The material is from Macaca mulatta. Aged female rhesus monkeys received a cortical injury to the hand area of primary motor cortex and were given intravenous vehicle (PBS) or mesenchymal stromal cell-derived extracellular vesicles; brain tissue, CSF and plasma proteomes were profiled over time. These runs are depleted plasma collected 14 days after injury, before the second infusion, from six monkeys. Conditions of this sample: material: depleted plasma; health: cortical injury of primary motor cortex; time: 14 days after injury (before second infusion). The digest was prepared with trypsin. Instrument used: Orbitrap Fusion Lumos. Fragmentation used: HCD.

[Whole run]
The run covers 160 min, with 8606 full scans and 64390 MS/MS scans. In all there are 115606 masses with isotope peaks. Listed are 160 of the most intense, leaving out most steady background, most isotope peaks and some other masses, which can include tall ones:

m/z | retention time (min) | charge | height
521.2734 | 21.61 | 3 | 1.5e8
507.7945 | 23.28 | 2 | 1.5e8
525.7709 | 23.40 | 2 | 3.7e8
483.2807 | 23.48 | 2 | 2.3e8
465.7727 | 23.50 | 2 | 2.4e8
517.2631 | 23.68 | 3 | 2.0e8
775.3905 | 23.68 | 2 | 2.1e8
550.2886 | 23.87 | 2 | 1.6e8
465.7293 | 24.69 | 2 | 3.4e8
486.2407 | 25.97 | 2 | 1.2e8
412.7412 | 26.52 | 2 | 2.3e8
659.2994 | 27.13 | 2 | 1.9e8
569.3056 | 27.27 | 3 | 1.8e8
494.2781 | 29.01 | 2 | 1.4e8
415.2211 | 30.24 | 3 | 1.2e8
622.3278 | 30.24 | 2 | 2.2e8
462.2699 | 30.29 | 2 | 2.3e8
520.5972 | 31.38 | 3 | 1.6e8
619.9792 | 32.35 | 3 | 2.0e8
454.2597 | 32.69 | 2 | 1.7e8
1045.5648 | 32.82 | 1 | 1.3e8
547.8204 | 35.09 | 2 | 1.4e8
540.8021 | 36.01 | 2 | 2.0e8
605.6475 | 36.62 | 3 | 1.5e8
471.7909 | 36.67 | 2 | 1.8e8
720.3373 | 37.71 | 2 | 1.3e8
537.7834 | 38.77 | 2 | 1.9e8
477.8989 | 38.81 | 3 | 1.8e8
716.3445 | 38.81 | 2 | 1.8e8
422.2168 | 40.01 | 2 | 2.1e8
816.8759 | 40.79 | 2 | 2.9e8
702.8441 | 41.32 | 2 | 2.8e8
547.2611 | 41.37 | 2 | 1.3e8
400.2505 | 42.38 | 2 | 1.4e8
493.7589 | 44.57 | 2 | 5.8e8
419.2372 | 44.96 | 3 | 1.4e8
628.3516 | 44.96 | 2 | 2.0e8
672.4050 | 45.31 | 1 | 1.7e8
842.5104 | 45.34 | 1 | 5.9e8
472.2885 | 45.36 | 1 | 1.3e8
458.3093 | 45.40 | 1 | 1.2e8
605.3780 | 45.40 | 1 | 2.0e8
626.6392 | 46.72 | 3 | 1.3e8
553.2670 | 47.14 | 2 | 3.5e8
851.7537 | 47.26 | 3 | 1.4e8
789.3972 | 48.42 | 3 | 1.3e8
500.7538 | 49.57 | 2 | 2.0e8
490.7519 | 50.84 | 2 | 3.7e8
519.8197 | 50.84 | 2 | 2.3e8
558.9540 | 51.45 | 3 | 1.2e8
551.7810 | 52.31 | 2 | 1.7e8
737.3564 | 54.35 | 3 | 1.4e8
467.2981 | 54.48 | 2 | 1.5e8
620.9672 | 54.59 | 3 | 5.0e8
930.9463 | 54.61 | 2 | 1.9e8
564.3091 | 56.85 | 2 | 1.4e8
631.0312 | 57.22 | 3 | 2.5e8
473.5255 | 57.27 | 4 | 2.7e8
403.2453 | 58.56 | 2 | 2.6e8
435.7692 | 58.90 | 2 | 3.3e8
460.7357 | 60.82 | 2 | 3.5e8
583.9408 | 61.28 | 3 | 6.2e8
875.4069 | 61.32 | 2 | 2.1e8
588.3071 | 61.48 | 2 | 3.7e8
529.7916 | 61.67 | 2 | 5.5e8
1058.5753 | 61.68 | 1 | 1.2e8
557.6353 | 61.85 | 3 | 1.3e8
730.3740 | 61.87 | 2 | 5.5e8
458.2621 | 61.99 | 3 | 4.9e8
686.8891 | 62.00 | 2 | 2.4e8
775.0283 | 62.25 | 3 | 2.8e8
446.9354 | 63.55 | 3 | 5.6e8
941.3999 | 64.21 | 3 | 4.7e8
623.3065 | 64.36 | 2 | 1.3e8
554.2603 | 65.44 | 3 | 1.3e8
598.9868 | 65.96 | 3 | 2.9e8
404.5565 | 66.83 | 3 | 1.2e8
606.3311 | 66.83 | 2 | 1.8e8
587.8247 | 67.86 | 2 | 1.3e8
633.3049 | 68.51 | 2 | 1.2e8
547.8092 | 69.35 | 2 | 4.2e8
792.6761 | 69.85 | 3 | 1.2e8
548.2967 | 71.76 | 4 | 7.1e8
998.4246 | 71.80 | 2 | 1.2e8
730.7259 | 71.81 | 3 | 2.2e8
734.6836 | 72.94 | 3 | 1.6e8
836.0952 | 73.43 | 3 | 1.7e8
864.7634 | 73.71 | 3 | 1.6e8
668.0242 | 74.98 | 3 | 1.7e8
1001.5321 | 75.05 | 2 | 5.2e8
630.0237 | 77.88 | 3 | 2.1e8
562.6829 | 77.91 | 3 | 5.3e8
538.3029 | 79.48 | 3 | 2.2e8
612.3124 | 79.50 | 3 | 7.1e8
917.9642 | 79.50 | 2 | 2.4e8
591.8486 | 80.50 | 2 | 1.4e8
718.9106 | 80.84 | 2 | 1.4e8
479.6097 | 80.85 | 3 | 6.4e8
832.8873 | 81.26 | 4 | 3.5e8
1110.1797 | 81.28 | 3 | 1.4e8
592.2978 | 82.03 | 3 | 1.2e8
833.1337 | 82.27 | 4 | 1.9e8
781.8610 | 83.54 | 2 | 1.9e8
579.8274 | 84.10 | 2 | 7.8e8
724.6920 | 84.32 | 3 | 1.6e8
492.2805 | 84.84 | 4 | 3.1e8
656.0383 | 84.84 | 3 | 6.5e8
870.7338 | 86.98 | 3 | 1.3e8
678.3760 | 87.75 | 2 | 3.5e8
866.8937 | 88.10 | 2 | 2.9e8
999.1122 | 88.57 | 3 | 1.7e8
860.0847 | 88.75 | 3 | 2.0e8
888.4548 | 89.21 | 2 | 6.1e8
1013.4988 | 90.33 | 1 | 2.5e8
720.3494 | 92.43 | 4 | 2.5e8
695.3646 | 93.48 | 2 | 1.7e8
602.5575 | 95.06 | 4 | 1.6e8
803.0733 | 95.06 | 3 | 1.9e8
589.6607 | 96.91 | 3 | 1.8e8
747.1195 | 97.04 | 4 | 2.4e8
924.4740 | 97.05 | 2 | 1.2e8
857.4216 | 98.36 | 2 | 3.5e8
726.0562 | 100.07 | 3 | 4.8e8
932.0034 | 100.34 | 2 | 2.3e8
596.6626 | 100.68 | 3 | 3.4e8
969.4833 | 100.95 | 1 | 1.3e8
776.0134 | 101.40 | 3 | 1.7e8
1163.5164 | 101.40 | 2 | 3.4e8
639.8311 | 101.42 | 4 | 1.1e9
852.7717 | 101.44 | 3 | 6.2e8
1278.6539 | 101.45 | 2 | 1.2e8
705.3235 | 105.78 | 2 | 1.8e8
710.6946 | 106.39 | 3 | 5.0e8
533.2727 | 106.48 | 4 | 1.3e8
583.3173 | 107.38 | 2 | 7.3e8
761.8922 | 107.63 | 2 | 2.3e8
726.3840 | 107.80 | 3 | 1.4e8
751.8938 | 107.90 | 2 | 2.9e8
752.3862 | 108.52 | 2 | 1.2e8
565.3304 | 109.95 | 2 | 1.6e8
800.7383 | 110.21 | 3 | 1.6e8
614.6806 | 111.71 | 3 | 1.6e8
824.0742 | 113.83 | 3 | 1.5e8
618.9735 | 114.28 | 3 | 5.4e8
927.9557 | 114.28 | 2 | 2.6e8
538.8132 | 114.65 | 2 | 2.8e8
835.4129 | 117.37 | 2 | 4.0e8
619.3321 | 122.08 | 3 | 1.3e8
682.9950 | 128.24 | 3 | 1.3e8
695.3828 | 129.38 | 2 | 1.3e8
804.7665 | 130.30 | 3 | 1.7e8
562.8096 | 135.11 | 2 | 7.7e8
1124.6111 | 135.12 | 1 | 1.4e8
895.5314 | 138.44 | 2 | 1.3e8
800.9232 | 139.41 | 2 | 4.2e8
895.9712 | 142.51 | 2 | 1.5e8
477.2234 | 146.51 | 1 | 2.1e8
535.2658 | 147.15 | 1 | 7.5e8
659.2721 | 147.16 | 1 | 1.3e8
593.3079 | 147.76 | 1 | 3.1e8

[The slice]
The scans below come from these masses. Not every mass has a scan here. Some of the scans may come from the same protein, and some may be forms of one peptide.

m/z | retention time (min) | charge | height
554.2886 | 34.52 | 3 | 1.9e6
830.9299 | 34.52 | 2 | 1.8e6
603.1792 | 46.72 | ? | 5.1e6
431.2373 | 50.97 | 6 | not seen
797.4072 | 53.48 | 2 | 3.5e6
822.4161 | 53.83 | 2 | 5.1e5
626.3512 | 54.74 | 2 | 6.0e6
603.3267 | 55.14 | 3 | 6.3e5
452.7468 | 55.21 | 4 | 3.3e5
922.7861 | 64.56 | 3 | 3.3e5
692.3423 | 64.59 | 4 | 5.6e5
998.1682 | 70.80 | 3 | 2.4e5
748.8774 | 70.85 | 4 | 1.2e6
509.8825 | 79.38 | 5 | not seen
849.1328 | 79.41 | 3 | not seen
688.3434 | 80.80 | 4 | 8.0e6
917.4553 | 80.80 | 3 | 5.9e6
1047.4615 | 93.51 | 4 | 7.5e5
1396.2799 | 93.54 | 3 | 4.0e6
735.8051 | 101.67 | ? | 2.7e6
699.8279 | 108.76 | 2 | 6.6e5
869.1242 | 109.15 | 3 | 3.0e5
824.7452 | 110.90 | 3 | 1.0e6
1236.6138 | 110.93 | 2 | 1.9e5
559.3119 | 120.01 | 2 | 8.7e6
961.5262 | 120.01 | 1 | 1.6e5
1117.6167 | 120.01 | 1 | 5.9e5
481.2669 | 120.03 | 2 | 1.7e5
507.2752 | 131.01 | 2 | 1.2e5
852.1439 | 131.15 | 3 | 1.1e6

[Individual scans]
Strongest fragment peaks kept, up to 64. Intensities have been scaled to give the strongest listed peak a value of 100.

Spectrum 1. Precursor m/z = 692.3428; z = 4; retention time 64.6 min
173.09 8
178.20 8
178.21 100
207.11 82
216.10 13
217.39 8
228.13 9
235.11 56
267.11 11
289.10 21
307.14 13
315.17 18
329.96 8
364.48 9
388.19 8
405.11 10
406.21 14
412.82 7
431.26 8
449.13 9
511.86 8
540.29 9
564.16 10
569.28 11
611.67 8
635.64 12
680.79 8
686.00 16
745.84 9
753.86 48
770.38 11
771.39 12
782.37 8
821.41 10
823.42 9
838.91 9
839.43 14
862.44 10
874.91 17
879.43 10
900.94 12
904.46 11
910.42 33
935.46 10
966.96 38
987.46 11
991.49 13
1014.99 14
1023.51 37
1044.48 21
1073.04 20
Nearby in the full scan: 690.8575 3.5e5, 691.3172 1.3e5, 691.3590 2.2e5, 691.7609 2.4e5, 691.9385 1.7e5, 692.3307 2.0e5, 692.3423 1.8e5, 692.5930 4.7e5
Ions assigned:
307.14 → y2
406.21 → y3
771.39 → y6
987.46 → y8
1044.48 → y9
910.42 → y16++
966.96 → y17++
1023.51 → y18++
1073.04 → y19++
235.11 → b2
1014.99 → y18-NH3++
207.11 → a2
173.09 → internal-AT
216.10 → internal-SQ
228.13 → internal-QV
267.11 → internal-EH
315.17 → internal-SQV
Candidates, best first:
* YAATSQVLLASKDVM(ox)QGTDEHVVC(cam)K (0.90)
From: Ig-like domain-containing protein (EGK_18625, G7MWV9)

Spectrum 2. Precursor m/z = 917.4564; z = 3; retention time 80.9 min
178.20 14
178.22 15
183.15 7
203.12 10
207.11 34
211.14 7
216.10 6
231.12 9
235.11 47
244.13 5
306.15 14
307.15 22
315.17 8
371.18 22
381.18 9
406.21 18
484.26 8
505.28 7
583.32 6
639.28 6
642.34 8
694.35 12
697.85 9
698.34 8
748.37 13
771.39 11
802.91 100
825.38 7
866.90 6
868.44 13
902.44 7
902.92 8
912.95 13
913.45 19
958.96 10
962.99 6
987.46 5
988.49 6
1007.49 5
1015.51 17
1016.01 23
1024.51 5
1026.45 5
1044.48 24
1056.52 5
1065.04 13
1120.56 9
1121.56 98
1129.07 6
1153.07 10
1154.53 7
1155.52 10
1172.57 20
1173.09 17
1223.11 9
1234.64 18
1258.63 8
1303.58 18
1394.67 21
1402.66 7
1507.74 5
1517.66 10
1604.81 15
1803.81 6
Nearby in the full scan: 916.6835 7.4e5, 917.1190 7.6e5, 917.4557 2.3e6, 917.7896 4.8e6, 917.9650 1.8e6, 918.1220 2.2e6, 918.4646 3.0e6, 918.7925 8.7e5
Relative to scan 1, this peptide measures about 15.99 Da lighter. Recurring here: that scan's b2, y2, y3, y6, y8 and y9. Shifted by that mass, divided by the ion's charge: that scan's y17++ to 958.96, y18++ to 1015.51, y19++ to 1065.04.
Ions assigned:
307.15 → y2
406.21 → y3
505.28 → y4
642.34 → y5
771.39 → y6
987.46 → y8
1044.48 → y9
1303.58 → y11
1402.66 → y12
1517.66 → y13
866.90 → y15++
958.96 → y17++
1015.51 → y18++
1065.04 → y19++
1129.07 → y20++
1223.11 → y22++
1258.63 → y23++
235.11 → b2
306.15 → b3
1173.09 → b22++
1026.45 → y9-H2O
1154.53 → y10-H2O
1155.52 → y10-NH3
1056.52 → y19-NH3++
1120.56 → y20-NH3++
207.11 → a2
216.10 → internal-SQ
244.13 → internal-KD
315.17 → internal-SQV
1016.01 → y18++ 13C
Candidates, best first:
* YAATSQVLLASKDVMQGTDEHVVC(cam)K (0.99)
From: Ig-like domain-containing protein (EGK_18625, G7MWV9)
Probable second peptide in the scan: VMPIC(cam)LPSKDYAEVGR (2+), giving b2 231.12, y6 694.35, y9 1024.51, y10 1121.56, y11 1234.64, y12 1394.67, y14 1604.81

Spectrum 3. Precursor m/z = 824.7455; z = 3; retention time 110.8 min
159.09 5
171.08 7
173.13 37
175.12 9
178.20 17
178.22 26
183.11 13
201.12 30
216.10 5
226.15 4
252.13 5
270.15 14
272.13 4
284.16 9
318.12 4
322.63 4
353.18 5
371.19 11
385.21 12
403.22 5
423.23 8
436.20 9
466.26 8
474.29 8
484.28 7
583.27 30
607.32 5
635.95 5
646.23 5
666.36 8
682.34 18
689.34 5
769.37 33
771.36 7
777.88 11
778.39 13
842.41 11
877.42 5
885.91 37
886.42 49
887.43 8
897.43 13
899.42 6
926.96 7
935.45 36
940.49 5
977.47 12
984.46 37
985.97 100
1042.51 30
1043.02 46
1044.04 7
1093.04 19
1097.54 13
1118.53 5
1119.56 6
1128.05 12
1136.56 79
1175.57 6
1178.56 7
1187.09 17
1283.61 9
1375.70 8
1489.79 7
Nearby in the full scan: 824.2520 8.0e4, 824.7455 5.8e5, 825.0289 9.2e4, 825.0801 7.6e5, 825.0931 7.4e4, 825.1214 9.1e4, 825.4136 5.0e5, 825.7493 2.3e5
Ions assigned:
175.12 → y1
436.20 → y3
583.27 → y4
682.34 → y5
769.37 → y6
897.43 → y7
984.46 → y8
1097.54 → y9
1283.61 → y10
777.88 → y12++
842.41 → y13++
885.91 → y14++
935.45 → y15++
985.97 → y16++
1042.51 → y17++
1093.04 → y18++
1136.56 → y19++
1187.09 → y20++
201.12 → b2
1375.70 → b12
318.12 → y2-NH3
977.47 → y16-NH3++
1128.05 → y19-NH3++
1178.56 → y20-NH3++
183.11 → b2-H2O
270.15 → b3-H2O
371.19 → b4-H2O
484.28 → b5-H2O
887.43 → b16-NH3++
173.13 → a2
216.10 → internal-SQ
403.22 → internal-TSTL
159.09 → immonium W
886.42 → y14++ 13C
1043.02 → y17++ 13C
Candidates, best first:
* VTSTLTVSERDWLSQSVFTC(cam)R (0.99)
From: Ig-like domain-containing protein (EGK_18625, G7MWV9)

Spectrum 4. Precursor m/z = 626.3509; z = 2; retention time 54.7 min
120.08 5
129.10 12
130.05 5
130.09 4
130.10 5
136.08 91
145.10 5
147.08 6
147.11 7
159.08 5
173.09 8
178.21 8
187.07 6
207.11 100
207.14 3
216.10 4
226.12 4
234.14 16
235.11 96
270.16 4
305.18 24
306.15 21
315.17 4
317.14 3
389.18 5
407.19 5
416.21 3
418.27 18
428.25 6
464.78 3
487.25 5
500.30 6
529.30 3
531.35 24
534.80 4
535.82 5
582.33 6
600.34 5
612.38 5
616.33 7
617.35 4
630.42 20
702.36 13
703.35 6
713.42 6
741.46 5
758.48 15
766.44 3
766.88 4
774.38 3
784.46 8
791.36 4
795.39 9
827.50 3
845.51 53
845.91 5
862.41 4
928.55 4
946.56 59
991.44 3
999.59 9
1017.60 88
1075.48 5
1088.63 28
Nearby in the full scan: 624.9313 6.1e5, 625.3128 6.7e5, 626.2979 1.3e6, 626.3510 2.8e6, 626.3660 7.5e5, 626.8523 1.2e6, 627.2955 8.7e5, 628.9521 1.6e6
Ions assigned:
147.11 → y1
234.14 → y2
305.18 → y3
418.27 → y4
531.35 → y5
630.42 → y6
758.48 → y7
845.51 → y8
946.56 → y9
1017.60 → y10
1088.63 → y11
235.11 → b2
306.15 → b3
407.19 → b4
129.10 → y1-H2O
130.09 → y1-NH3
741.46 → y7-NH3
827.50 → y8-H2O
928.55 → y9-H2O
464.78 → y9-H2O++
999.59 → y10-H2O
500.30 → y10-H2O++
535.82 → y11-H2O++
389.18 → b4-H2O
207.11 → a2
617.35 → precursor-H2O++
145.10 → internal-AT-CO
159.08 → internal-AS
173.09 → internal-AT
216.10 → internal-SQ
315.17 → internal-SQV
317.14 → internal-TSQ
416.21 → internal-TSQV
428.25 → internal-SQVL
136.08 → immonium Y
Candidates, best first:
* YAATSQVLLASK (0.99)
From: Ig-like domain-containing protein (EGK_18625, G7MWV9)

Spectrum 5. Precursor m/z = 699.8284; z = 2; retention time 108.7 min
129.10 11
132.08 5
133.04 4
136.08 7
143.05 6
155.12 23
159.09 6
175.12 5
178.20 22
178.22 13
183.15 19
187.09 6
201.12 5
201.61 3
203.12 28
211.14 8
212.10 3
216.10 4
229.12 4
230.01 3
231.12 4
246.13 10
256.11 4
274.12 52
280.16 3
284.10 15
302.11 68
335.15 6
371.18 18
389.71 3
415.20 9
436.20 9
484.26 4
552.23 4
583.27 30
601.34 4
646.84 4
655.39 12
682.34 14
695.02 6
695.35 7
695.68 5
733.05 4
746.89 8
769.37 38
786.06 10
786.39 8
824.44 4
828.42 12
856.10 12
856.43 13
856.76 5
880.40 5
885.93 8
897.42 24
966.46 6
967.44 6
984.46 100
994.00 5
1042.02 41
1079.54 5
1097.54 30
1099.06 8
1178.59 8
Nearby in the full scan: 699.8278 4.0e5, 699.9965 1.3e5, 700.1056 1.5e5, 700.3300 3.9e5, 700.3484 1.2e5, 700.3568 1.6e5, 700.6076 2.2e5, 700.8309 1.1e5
Relative to scan 3, the neutral mass is about 1073.57 Da lighter. The peaks in common include that scan's y1, y3, y4, y5, y6, y7, y8 and y9.
Ions assigned:
175.12 → y1
335.15 → y2
436.20 → y3
583.27 → y4
682.34 → y5
769.37 → y6
897.42 → y7
984.46 → y8
1097.54 → y9
302.11 → b2
415.20 → b3
880.40 → y7-NH3
1079.54 → y9-H2O
284.10 → b2-H2O
274.12 → a2
201.12 → internal-LS
216.10 → internal-SQ
133.04 → immonium C(cam)
159.09 → immonium W
Candidates, best first:
* DWLSQSVFTC(cam)R (0.99)
From: Ig-like domain-containing protein (EGK_18625, G7MWV9)

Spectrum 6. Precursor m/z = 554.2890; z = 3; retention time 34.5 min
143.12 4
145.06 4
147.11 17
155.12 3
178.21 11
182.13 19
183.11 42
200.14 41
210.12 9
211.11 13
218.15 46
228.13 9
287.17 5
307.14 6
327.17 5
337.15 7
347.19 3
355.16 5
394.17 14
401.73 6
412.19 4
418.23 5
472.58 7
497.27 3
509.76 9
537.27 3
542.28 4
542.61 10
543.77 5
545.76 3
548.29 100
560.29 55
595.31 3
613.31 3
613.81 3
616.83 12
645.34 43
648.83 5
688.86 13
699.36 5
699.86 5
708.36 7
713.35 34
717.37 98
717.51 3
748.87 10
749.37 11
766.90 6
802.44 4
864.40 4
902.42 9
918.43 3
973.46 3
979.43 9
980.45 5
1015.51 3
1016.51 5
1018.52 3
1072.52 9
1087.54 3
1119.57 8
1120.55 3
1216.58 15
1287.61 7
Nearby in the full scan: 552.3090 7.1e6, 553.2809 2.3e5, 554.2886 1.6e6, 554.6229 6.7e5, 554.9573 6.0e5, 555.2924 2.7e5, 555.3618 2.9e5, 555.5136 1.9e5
Ions assigned:
147.11 → y1
218.15 → y2
347.19 → y3
418.23 → y4
802.44 → y7
401.73 → y7++
1018.52 → y9
509.76 → y9++
1119.57 → y10
560.29 → y10++
616.83 → y11++
645.34 → y12++
688.86 → y13++
717.37 → y14++
766.90 → y15++
228.13 → b2
1015.51 → b10
708.36 → y14-H2O++
210.12 → b2-H2O
211.11 → b2-NH3
355.16 → b4-NH3
412.19 → b5-NH3
613.31 → b12-H2O++
613.81 → b12-NH3++
648.83 → b13-H2O++
713.35 → b14-H2O++
748.87 → b15-H2O++
749.37 → b15-NH3++
200.14 → a2
548.29 → precursor-H2O+++
145.06 → internal-GS
Candidates, best first:
* QVGSGITTDRVEAEAK (0.99)
From: Ig-like domain-containing protein (EGK_18625, G7MWV9)

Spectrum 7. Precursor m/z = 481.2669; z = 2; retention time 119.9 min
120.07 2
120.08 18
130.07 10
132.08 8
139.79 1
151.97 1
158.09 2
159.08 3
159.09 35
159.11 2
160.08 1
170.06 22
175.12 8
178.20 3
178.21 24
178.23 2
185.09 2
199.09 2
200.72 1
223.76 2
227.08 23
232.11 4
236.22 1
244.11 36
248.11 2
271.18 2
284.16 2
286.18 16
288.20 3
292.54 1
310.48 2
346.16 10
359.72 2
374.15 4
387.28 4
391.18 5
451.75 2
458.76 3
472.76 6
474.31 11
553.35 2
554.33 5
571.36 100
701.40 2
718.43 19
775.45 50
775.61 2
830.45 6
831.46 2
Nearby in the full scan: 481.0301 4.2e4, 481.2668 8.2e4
Ions assigned:
175.12 → y1
288.20 → y2
387.28 → y3
474.31 → y4
571.36 → y5
286.18 → y5++
718.43 → y6
359.72 → y6++
775.45 → y7
244.11 → b2
391.18 → b3
158.09 → y1-NH3
271.18 → y2-NH3
553.35 → y5-H2O
554.33 → y5-NH3
701.40 → y6-NH3
472.76 → precursor-NH3++
185.09 → internal-PS
284.16 → internal-PSV
120.08 → immonium F
159.09 → immonium W
Candidates, best first:
* WGFPSVLR (0.99)
From: Ig-like domain-containing protein (EGK_18625, G7MWV9)

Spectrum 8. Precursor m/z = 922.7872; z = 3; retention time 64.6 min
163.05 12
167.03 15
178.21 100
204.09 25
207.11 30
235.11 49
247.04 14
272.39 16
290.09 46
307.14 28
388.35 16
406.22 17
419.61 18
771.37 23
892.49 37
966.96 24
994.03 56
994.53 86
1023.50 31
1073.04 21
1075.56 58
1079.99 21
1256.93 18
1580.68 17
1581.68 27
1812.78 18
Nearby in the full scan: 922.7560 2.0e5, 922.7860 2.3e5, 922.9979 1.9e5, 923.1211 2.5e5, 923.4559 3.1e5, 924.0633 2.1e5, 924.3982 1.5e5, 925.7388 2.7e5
Same neutral mass as scan 1, in a different charge state and at about the same time. The peaks in common include that scan's b2, y2, y3, y17++, y18++ and y19++.
Ions assigned:
307.14 → y2
406.22 → y3
966.96 → y17++
1023.50 → y18++
1073.04 → y19++
235.11 → b2
207.11 → a2
Candidates, best first:
* YAATSQVLLASKDVM(ox)QGTDEHVVC(cam)K (0.90)
From: Ig-like domain-containing protein (EGK_18625, G7MWV9)

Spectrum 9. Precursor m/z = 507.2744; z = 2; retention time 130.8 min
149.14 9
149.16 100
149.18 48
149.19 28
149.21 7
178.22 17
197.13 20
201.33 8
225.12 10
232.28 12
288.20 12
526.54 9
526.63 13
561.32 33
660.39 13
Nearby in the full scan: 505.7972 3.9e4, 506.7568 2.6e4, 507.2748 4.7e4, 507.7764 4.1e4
Ions assigned:
288.20 → y2
561.32 → y4
660.39 → y5
225.12 → b2
197.13 → a2
Candidates, best first:
* (pyro)-QIEVSWLR (0.99)
From: Ig-like domain-containing protein (EGK_18625, G7MWV9)

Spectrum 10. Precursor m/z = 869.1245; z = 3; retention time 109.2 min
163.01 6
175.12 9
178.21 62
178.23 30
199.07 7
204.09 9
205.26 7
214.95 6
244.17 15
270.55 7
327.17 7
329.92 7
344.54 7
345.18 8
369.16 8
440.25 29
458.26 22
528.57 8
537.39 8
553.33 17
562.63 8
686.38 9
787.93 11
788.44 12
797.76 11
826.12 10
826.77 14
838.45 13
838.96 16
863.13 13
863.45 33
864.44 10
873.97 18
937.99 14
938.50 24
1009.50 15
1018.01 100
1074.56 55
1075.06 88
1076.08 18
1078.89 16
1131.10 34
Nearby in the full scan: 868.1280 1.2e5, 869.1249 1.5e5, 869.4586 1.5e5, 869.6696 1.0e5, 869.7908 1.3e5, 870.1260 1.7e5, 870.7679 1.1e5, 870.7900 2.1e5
Ions assigned:
175.12 → y1
787.93 → y13++
838.45 → y14++
873.97 → y15++
937.99 → y16++
1018.01 → y17++
1074.56 → y18++
1131.10 → y19++
345.18 → b3
458.26 → b4
1009.50 → y17-NH3++
199.07 → b2-H2O
327.17 → b3-H2O
440.25 → b4-H2O
553.33 → b5-H2O
863.13 → precursor-H2O+++
863.45 → precursor-NH3+++
838.96 → y14++ 13C
938.50 → y16++ 13C
1075.06 → y18++ 13C
Candidates, best first:
* ESKLIC(cam)QATGFSPRQIEVSWLR (0.90)
From: Ig-like domain-containing protein (EGK_18625, G7MWV9)

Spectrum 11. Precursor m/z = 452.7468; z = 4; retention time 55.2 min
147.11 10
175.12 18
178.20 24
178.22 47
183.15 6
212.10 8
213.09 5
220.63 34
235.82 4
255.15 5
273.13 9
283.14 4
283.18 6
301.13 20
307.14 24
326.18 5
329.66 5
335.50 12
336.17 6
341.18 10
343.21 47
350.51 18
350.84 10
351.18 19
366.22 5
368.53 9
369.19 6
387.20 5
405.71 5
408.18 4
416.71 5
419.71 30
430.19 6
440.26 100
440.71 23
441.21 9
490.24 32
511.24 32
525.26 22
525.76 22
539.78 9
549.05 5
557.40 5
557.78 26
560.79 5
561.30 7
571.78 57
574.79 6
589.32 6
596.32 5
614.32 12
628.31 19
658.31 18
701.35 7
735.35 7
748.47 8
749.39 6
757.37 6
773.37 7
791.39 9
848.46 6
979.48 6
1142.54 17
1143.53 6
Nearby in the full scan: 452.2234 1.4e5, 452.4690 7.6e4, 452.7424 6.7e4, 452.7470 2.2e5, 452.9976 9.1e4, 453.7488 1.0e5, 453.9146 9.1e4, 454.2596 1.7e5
Ions assigned:
175.12 → y1
343.21 → y3
440.26 → y4
220.63 → y4++
440.71 → b8++
979.48 → b9
490.24 → b9++
1142.54 → b10
571.78 → b10++
628.31 → b11++
326.18 → y3-NH3
369.19 → internal-RPD
441.21 → internal-M(ox)HR
Candidates, best first:
* GVAM(ox)HRPDVYLLPPAR (0.90)
From: Ig-like domain-containing protein (EGK_18625, G7MWV9)
Probable second peptide in the scan: HYFPRHPNVFGFC(cam)K (4+), giving y1 147.11, b2 301.13, y2 307.14, y4 511.24, y5 658.31, b5 701.35, y6 757.37

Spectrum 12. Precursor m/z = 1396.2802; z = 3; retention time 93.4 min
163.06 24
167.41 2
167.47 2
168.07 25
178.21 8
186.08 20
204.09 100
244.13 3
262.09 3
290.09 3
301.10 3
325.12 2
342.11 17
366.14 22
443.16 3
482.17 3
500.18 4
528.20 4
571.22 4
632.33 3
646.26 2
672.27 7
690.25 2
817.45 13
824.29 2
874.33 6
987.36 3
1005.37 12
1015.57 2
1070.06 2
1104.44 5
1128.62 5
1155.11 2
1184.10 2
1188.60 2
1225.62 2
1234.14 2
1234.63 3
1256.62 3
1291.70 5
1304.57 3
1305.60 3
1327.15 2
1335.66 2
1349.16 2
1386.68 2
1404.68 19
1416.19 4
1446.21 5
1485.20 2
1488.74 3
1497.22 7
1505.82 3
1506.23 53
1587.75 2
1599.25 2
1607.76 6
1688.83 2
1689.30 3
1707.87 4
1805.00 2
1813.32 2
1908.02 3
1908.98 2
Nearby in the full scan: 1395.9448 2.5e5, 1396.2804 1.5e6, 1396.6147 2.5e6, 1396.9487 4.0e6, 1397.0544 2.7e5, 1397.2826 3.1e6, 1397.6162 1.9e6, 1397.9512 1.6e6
Ions assigned:
342.11 → y2
443.16 → y3
500.18 → y4
571.22 → y5
672.27 → y6
874.33 → y8
1005.37 → y9
1104.44 → y10
1304.57 → y12
632.33 → b6
817.45 → b8
1128.62 → b11
1291.70 → b12
1234.14 → b24++
482.17 → y4-H2O
987.36 → y9-H2O
1225.62 → b24-NH3++
168.07 → ox HexNAc-2H2O
186.08 → ox HexNAc-H2O
204.09 → ox HexNAc
366.14 → ox HexHexNAc
528.20 → ox Hex2HexNAc
1404.68 → Y0++
1506.23 → Y1++
1607.76 → Y2++
244.13 → internal-DK
262.09 → internal-TC(cam)
Candidates, best first:
* TVDKSTGKPTLYN(HexNAc2Hex6)VSLVMSDTAGTC(cam)Y (0.90)
From: Ig-like domain-containing protein (EGK_18625, G7MWV9)

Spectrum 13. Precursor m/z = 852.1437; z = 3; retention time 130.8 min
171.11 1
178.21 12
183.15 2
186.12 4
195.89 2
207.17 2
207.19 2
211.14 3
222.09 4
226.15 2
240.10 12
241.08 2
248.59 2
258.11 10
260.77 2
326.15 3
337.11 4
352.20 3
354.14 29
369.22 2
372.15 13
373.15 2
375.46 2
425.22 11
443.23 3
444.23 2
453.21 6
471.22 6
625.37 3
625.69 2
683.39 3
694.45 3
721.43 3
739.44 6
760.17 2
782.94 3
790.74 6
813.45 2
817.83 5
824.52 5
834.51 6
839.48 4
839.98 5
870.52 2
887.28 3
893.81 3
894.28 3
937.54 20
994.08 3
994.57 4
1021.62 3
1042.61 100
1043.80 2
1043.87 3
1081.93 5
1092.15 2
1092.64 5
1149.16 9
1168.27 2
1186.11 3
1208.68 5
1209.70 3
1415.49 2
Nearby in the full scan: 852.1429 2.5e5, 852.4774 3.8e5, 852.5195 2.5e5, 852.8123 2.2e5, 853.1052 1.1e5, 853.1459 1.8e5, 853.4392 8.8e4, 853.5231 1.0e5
Ions assigned:
369.22 → y3
1208.68 → y11
782.94 → y14++
839.48 → y15++
937.54 → y17++
994.08 → y18++
1042.61 → y19++
1092.15 → y20++
1149.16 → y21++
258.11 → b2
372.15 → b3
471.22 → b4
352.20 → y3-NH3
240.10 → b2-H2O
241.08 → b2-NH3
354.14 → b3-H2O
453.21 → b4-H2O
443.23 → a4
183.15 → internal-PL-CO
211.14 → internal-PL
839.98 → y15++ 13C
Candidates, best first:
* EQNVPLPVLAERPPNVSVFVPPR (0.90)
From: Ig-like domain-containing protein (EGK_18625, G7MWV9)

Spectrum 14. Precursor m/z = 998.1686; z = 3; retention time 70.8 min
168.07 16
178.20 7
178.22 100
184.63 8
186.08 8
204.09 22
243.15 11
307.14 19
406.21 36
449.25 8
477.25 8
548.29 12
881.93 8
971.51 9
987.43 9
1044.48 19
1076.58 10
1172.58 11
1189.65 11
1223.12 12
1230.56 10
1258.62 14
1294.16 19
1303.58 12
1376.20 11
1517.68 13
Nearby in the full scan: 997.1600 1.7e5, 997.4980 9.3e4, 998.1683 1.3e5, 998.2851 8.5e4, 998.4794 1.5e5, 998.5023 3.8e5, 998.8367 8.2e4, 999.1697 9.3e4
Against scan 2, the neutral mass is about 242.14 Da heavier. Recurring here: scan 2's y2, y9, y11, y13, y22++ and y23++. Moved by the same mass, divided by the ion's charge: scan 2's b2 to 477.25 (b5 here), b3 to 548.29 (b6 here), b22++ to 1294.16 (b25++ here).
Ions assigned:
307.14 → y2
1044.48 → y9
1303.58 → y11
1517.68 → y13
1172.58 → y21++
1223.12 → y22++
1258.62 → y23++
243.15 → b3
406.21 → b4
477.25 → b5
548.29 → b6
1076.58 → b11
1189.65 → b12
1294.16 → b25++
449.25 → a5
Candidates, best first:
* GGKYAATSQVLLASKDVMQGTDEHVVC(cam)K (0.90)
From: Ig-like domain-containing protein (EGK_18625, G7MWV9)

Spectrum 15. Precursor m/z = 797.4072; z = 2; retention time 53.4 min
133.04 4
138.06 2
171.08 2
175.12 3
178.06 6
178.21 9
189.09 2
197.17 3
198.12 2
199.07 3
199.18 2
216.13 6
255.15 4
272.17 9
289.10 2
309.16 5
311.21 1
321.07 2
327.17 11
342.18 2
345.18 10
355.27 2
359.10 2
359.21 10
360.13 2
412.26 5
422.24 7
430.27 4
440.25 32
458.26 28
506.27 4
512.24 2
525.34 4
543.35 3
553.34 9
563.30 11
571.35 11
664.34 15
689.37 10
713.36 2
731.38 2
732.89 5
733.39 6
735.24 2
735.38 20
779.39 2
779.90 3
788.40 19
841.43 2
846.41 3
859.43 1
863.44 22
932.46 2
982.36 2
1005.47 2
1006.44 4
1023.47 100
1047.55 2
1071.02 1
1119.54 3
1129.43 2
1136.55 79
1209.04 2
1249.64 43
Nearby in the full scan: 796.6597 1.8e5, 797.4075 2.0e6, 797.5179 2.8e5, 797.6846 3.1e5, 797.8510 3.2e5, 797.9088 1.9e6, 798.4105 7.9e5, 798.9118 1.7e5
Relative to scan 10, this peptide measures about 1011.55 Da lighter. The peaks in common include scan 10's b3, b4 and y1. Moved by the same mass, divided by the ion's charge: that scan's y17++ to 512.24 (y9++ here).
Ions assigned:
175.12 → y1
272.17 → y2
359.21 → y3
506.27 → y4
563.30 → y5
664.34 → y6
735.38 → y7
863.44 → y8
1023.47 → y9
512.24 → y9++
1136.55 → y10
1249.64 → y11
689.37 → y12++
732.89 → y13++
345.18 → b3
458.26 → b4
571.35 → b5
731.38 → b6
859.43 → b7
255.15 → y2-NH3
342.18 → y3-NH3
846.41 → y8-NH3
1005.47 → y9-H2O
1006.44 → y9-NH3
199.07 → b2-H2O
327.17 → b3-H2O
440.25 → b4-H2O
553.34 → b5-H2O
841.43 → b7-H2O
189.09 → a2
430.27 → a4
543.35 → a5
788.40 → precursor-H2O++
198.12 → internal-SK-H2O
216.13 → internal-SK
289.10 → internal-C(cam)Q
355.27 → internal-KLI
360.13 → internal-C(cam)QA
133.04 → immonium C(cam)
733.39 → y13++ 13C
Candidates, best first:
* ESKLIC(cam)QATGFSPR (0.99)
From: Ig-like domain-containing protein (EGK_18625, G7MWV9)

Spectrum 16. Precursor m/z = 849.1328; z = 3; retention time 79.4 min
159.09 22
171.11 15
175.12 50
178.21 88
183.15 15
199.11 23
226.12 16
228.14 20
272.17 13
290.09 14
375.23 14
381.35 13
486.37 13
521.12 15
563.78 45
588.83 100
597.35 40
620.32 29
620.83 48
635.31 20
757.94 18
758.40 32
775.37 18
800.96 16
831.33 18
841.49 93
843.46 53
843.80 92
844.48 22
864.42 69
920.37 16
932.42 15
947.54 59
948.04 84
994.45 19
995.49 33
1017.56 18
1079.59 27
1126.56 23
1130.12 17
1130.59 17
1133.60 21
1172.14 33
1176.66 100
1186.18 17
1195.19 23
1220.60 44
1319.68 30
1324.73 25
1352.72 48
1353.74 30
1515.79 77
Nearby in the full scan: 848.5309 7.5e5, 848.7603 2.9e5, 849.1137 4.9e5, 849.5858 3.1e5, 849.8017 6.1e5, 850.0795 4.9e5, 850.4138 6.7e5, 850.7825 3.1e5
Ions assigned:
175.12 → y1
597.35 → y10++
841.49 → y14++
947.54 → y16++
228.14 → b3
864.42 → b8
1126.56 → b10
563.78 → b10++
620.32 → b11++
1352.72 → b12
1079.59 → y9-NH3
1176.66 → y10-NH3
588.83 → y10-NH3++
635.31 → b6-NH3
1324.73 → a12
843.46 → precursor-NH3+++
171.11 → internal-VA
843.80 → precursor-NH3+++ 13C
948.04 → y16++ 13C
Candidates, best first:
* GVAMHRPDVYLLPPAREQLNLR (0.90)
From: Ig-like domain-containing protein (EGK_18625, G7MWV9)

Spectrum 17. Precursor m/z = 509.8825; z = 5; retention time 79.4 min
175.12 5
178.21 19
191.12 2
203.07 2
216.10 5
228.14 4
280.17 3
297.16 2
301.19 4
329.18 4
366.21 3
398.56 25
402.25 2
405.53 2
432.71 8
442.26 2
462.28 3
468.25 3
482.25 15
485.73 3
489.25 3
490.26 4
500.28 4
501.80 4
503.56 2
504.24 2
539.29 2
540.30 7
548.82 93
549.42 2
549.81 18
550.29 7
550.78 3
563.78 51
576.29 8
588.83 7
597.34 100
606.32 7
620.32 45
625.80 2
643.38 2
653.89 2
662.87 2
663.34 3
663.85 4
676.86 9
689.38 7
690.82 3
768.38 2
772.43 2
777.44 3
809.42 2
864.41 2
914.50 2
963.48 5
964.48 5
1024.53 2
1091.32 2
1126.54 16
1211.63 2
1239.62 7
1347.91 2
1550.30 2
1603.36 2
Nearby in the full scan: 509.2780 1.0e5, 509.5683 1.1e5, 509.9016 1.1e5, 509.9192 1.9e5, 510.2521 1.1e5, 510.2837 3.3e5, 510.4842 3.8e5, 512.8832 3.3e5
Same neutral mass as scan 16, in a different charge state and at about the same time. Shared peaks include that scan's b3, b8, b10, b10++, b11++, y1 and y10++.
Ions assigned:
175.12 → y1
402.25 → y3
772.43 → y6
500.28 → y8++
548.82 → y9++
366.21 → y9+++
597.34 → y10++
398.56 → y10+++
653.89 → y11++
228.14 → b3
864.41 → b8
432.71 → b8++
963.48 → b9
482.25 → b9++
1126.54 → b10
563.78 → b10++
1239.62 → b11
620.32 → b11++
676.86 → b12++
540.30 → y9-NH3++
588.83 → y10-NH3++
964.48 → b9 13C
Candidates, best first:
* GVAMHRPDVYLLPPAREQLNLR (0.99)
From: Ig-like domain-containing protein (EGK_18625, G7MWV9)

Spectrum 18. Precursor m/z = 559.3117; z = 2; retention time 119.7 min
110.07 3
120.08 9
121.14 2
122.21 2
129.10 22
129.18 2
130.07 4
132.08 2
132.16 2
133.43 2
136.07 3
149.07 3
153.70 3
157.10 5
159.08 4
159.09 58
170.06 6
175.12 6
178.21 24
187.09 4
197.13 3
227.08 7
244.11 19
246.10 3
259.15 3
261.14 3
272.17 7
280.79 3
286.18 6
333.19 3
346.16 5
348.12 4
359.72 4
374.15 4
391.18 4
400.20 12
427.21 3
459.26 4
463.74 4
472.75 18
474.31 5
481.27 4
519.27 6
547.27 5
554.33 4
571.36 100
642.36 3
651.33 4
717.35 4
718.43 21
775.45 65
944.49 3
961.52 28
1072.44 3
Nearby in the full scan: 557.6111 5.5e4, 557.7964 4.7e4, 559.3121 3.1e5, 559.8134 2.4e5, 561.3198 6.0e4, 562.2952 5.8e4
Compared with scan 7, this peptide measures about 156.09 Da heavier. The two peak together, so the shorter may have broken off the longer in the ion source. The peaks in common include scan 7's y1, y4, y5, y5++, y6, y6++ and y7. Shifted by that mass: scan 7's b2 to 400.20 (b4 here), b3 to 547.27 (b5 here).
Ions assigned:
175.12 → y1
474.31 → y4
571.36 → y5
286.18 → y5++
718.43 → y6
359.72 → y6++
775.45 → y7
961.52 → y8
481.27 → y8++
157.10 → b2
400.20 → b4
547.27 → b5
554.33 → y5-NH3
944.49 → y8-NH3
472.75 → y8-NH3++
129.10 → a2
519.27 → a5
244.11 → internal-WG
391.18 → internal-WGF
120.08 → immonium F
159.09 → immonium W
Candidates, best first:
* GVWGFPSVLR (0.99)
From: Ig-like domain-containing protein (EGK_18625, G7MWV9)

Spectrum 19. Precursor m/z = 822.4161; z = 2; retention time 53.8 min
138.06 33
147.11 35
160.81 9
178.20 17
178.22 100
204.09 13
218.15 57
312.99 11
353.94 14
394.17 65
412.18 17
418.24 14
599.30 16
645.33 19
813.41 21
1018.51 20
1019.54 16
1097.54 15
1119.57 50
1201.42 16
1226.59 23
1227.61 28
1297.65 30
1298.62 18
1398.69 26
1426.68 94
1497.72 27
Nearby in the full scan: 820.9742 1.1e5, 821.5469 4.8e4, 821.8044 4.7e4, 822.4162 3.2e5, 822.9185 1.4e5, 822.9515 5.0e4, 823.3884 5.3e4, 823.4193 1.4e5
Compared with scan 6, this peptide measures about 17.03 Da lighter. Shared peaks include scan 6's y1, y2, y4, y9, y10 and y12++.
Ions assigned:
147.11 → y1
218.15 → y2
418.24 → y4
1018.51 → y9
1119.57 → y10
645.33 → y12++
412.18 → b5
1097.54 → b11
1226.59 → b12
1297.65 → b13
1426.68 → b14
1497.72 → b15
394.17 → b5-H2O
1398.69 → a14
813.41 → precursor-H2O++
1227.61 → b12 13C
Candidates, best first:
* (pyro)-QVGSGITTDRVEAEAK (0.99)
From: Ig-like domain-containing protein (EGK_18625, G7MWV9)

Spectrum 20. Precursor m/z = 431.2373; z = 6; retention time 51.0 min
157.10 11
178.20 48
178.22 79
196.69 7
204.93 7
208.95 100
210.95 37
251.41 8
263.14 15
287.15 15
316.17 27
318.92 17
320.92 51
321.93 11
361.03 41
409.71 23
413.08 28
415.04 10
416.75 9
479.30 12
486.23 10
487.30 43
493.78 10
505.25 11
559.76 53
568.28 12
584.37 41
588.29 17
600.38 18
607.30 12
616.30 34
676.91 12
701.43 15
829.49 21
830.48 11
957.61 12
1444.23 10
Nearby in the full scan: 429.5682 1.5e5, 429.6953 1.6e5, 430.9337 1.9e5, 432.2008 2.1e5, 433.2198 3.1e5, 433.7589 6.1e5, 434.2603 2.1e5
Ions assigned:
487.30 → y4
600.38 → y5
701.43 → y6
829.49 → y7
479.30 → y8++
584.37 → y10++
559.76 → b9++
616.30 → b10++
287.15 → b2-NH3
607.30 → b10-H2O++
Candidates, best first:
* FRC(cam)TVTHTDLPSPLKQTISRPK (0.90)
From: Ig-like domain-containing protein (EGK_18625, G7MWV9)

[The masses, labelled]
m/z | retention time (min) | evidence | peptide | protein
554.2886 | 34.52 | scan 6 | QVGSGITTDRVEAEAK | Ig-like domain-containing protein (G7MWV9)
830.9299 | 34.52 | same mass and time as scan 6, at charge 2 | QVGSGITTDRVEAEAK | Ig-like domain-containing protein (G7MWV9)
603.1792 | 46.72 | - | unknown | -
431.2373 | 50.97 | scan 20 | FRC(cam)TVTHTDLPSPLKQTISRPK | Ig-like domain-containing protein (G7MWV9)
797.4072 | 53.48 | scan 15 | ESKLIC(cam)QATGFSPR | Ig-like domain-containing protein (G7MWV9)
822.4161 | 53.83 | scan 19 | (pyro)-QVGSGITTDRVEAEAK | Ig-like domain-containing protein (G7MWV9)
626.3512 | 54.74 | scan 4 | YAATSQVLLASK | Ig-like domain-containing protein (G7MWV9)
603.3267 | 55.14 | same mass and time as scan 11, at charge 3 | GVAM(ox)HRPDVYLLPPAR | Ig-like domain-containing protein (G7MWV9)
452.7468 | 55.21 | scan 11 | GVAM(ox)HRPDVYLLPPAR | Ig-like domain-containing protein (G7MWV9)
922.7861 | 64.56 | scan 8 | YAATSQVLLASKDVM(ox)QGTDEHVVC(cam)K | Ig-like domain-containing protein (G7MWV9)
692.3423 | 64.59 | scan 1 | YAATSQVLLASKDVM(ox)QGTDEHVVC(cam)K | Ig-like domain-containing protein (G7MWV9)
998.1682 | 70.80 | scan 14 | GGKYAATSQVLLASKDVMQGTDEHVVC(cam)K | Ig-like domain-containing protein (G7MWV9)
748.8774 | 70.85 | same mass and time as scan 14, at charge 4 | GGKYAATSQVLLASKDVMQGTDEHVVC(cam)K | Ig-like domain-containing protein (G7MWV9)
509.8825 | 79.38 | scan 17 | GVAMHRPDVYLLPPAREQLNLR | Ig-like domain-containing protein (G7MWV9)
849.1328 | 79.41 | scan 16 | GVAMHRPDVYLLPPAREQLNLR | Ig-like domain-containing protein (G7MWV9)
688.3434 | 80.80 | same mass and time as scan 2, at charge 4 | YAATSQVLLASKDVMQGTDEHVVC(cam)K | Ig-like domain-containing protein (G7MWV9)
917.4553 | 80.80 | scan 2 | YAATSQVLLASKDVMQGTDEHVVC(cam)K | Ig-like domain-containing protein (G7MWV9)
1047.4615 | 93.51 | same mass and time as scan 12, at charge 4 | TVDKSTGKPTLYN(HexNAc2Hex6)VSLVMSDTAGTC(cam)Y | Ig-like domain-containing protein (G7MWV9)
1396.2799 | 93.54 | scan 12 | TVDKSTGKPTLYN(HexNAc2Hex6)VSLVMSDTAGTC(cam)Y | Ig-like domain-containing protein (G7MWV9)
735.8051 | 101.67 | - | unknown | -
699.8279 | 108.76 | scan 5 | DWLSQSVFTC(cam)R | Ig-like domain-containing protein (G7MWV9)
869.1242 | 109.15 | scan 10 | ESKLIC(cam)QATGFSPRQIEVSWLR | Ig-like domain-containing protein (G7MWV9)
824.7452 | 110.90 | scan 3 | VTSTLTVSERDWLSQSVFTC(cam)R | Ig-like domain-containing protein (G7MWV9)
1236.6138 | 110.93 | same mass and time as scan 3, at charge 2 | VTSTLTVSERDWLSQSVFTC(cam)R | Ig-like domain-containing protein (G7MWV9)
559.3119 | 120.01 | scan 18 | GVWGFPSVLR | Ig-like domain-containing protein (G7MWV9)
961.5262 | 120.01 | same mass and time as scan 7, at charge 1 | WGFPSVLR | Ig-like domain-containing protein (G7MWV9)
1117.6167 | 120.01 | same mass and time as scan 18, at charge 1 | GVWGFPSVLR | Ig-like domain-containing protein (G7MWV9)
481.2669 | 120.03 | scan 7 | WGFPSVLR | Ig-like domain-containing protein (G7MWV9)
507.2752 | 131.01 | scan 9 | (pyro)-QIEVSWLR | Ig-like domain-containing protein (G7MWV9)
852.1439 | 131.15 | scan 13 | EQNVPLPVLAERPPNVSVFVPPR | Ig-like domain-containing protein (G7MWV9)

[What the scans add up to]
- Scans 1, 2, 3, 4, 5, 6, 7, 8, 9, 10, 11, 12, 13, 14, 15, 16, 17, 18, 19 and 20: 16 peptides of Ig-like domain-containing protein (EGK_18625, G7MWV9). These scans cover residues 199-236, 245-267, 276-297, 301-316, 325-345, 448-491 and 575-600 of its 600 residues.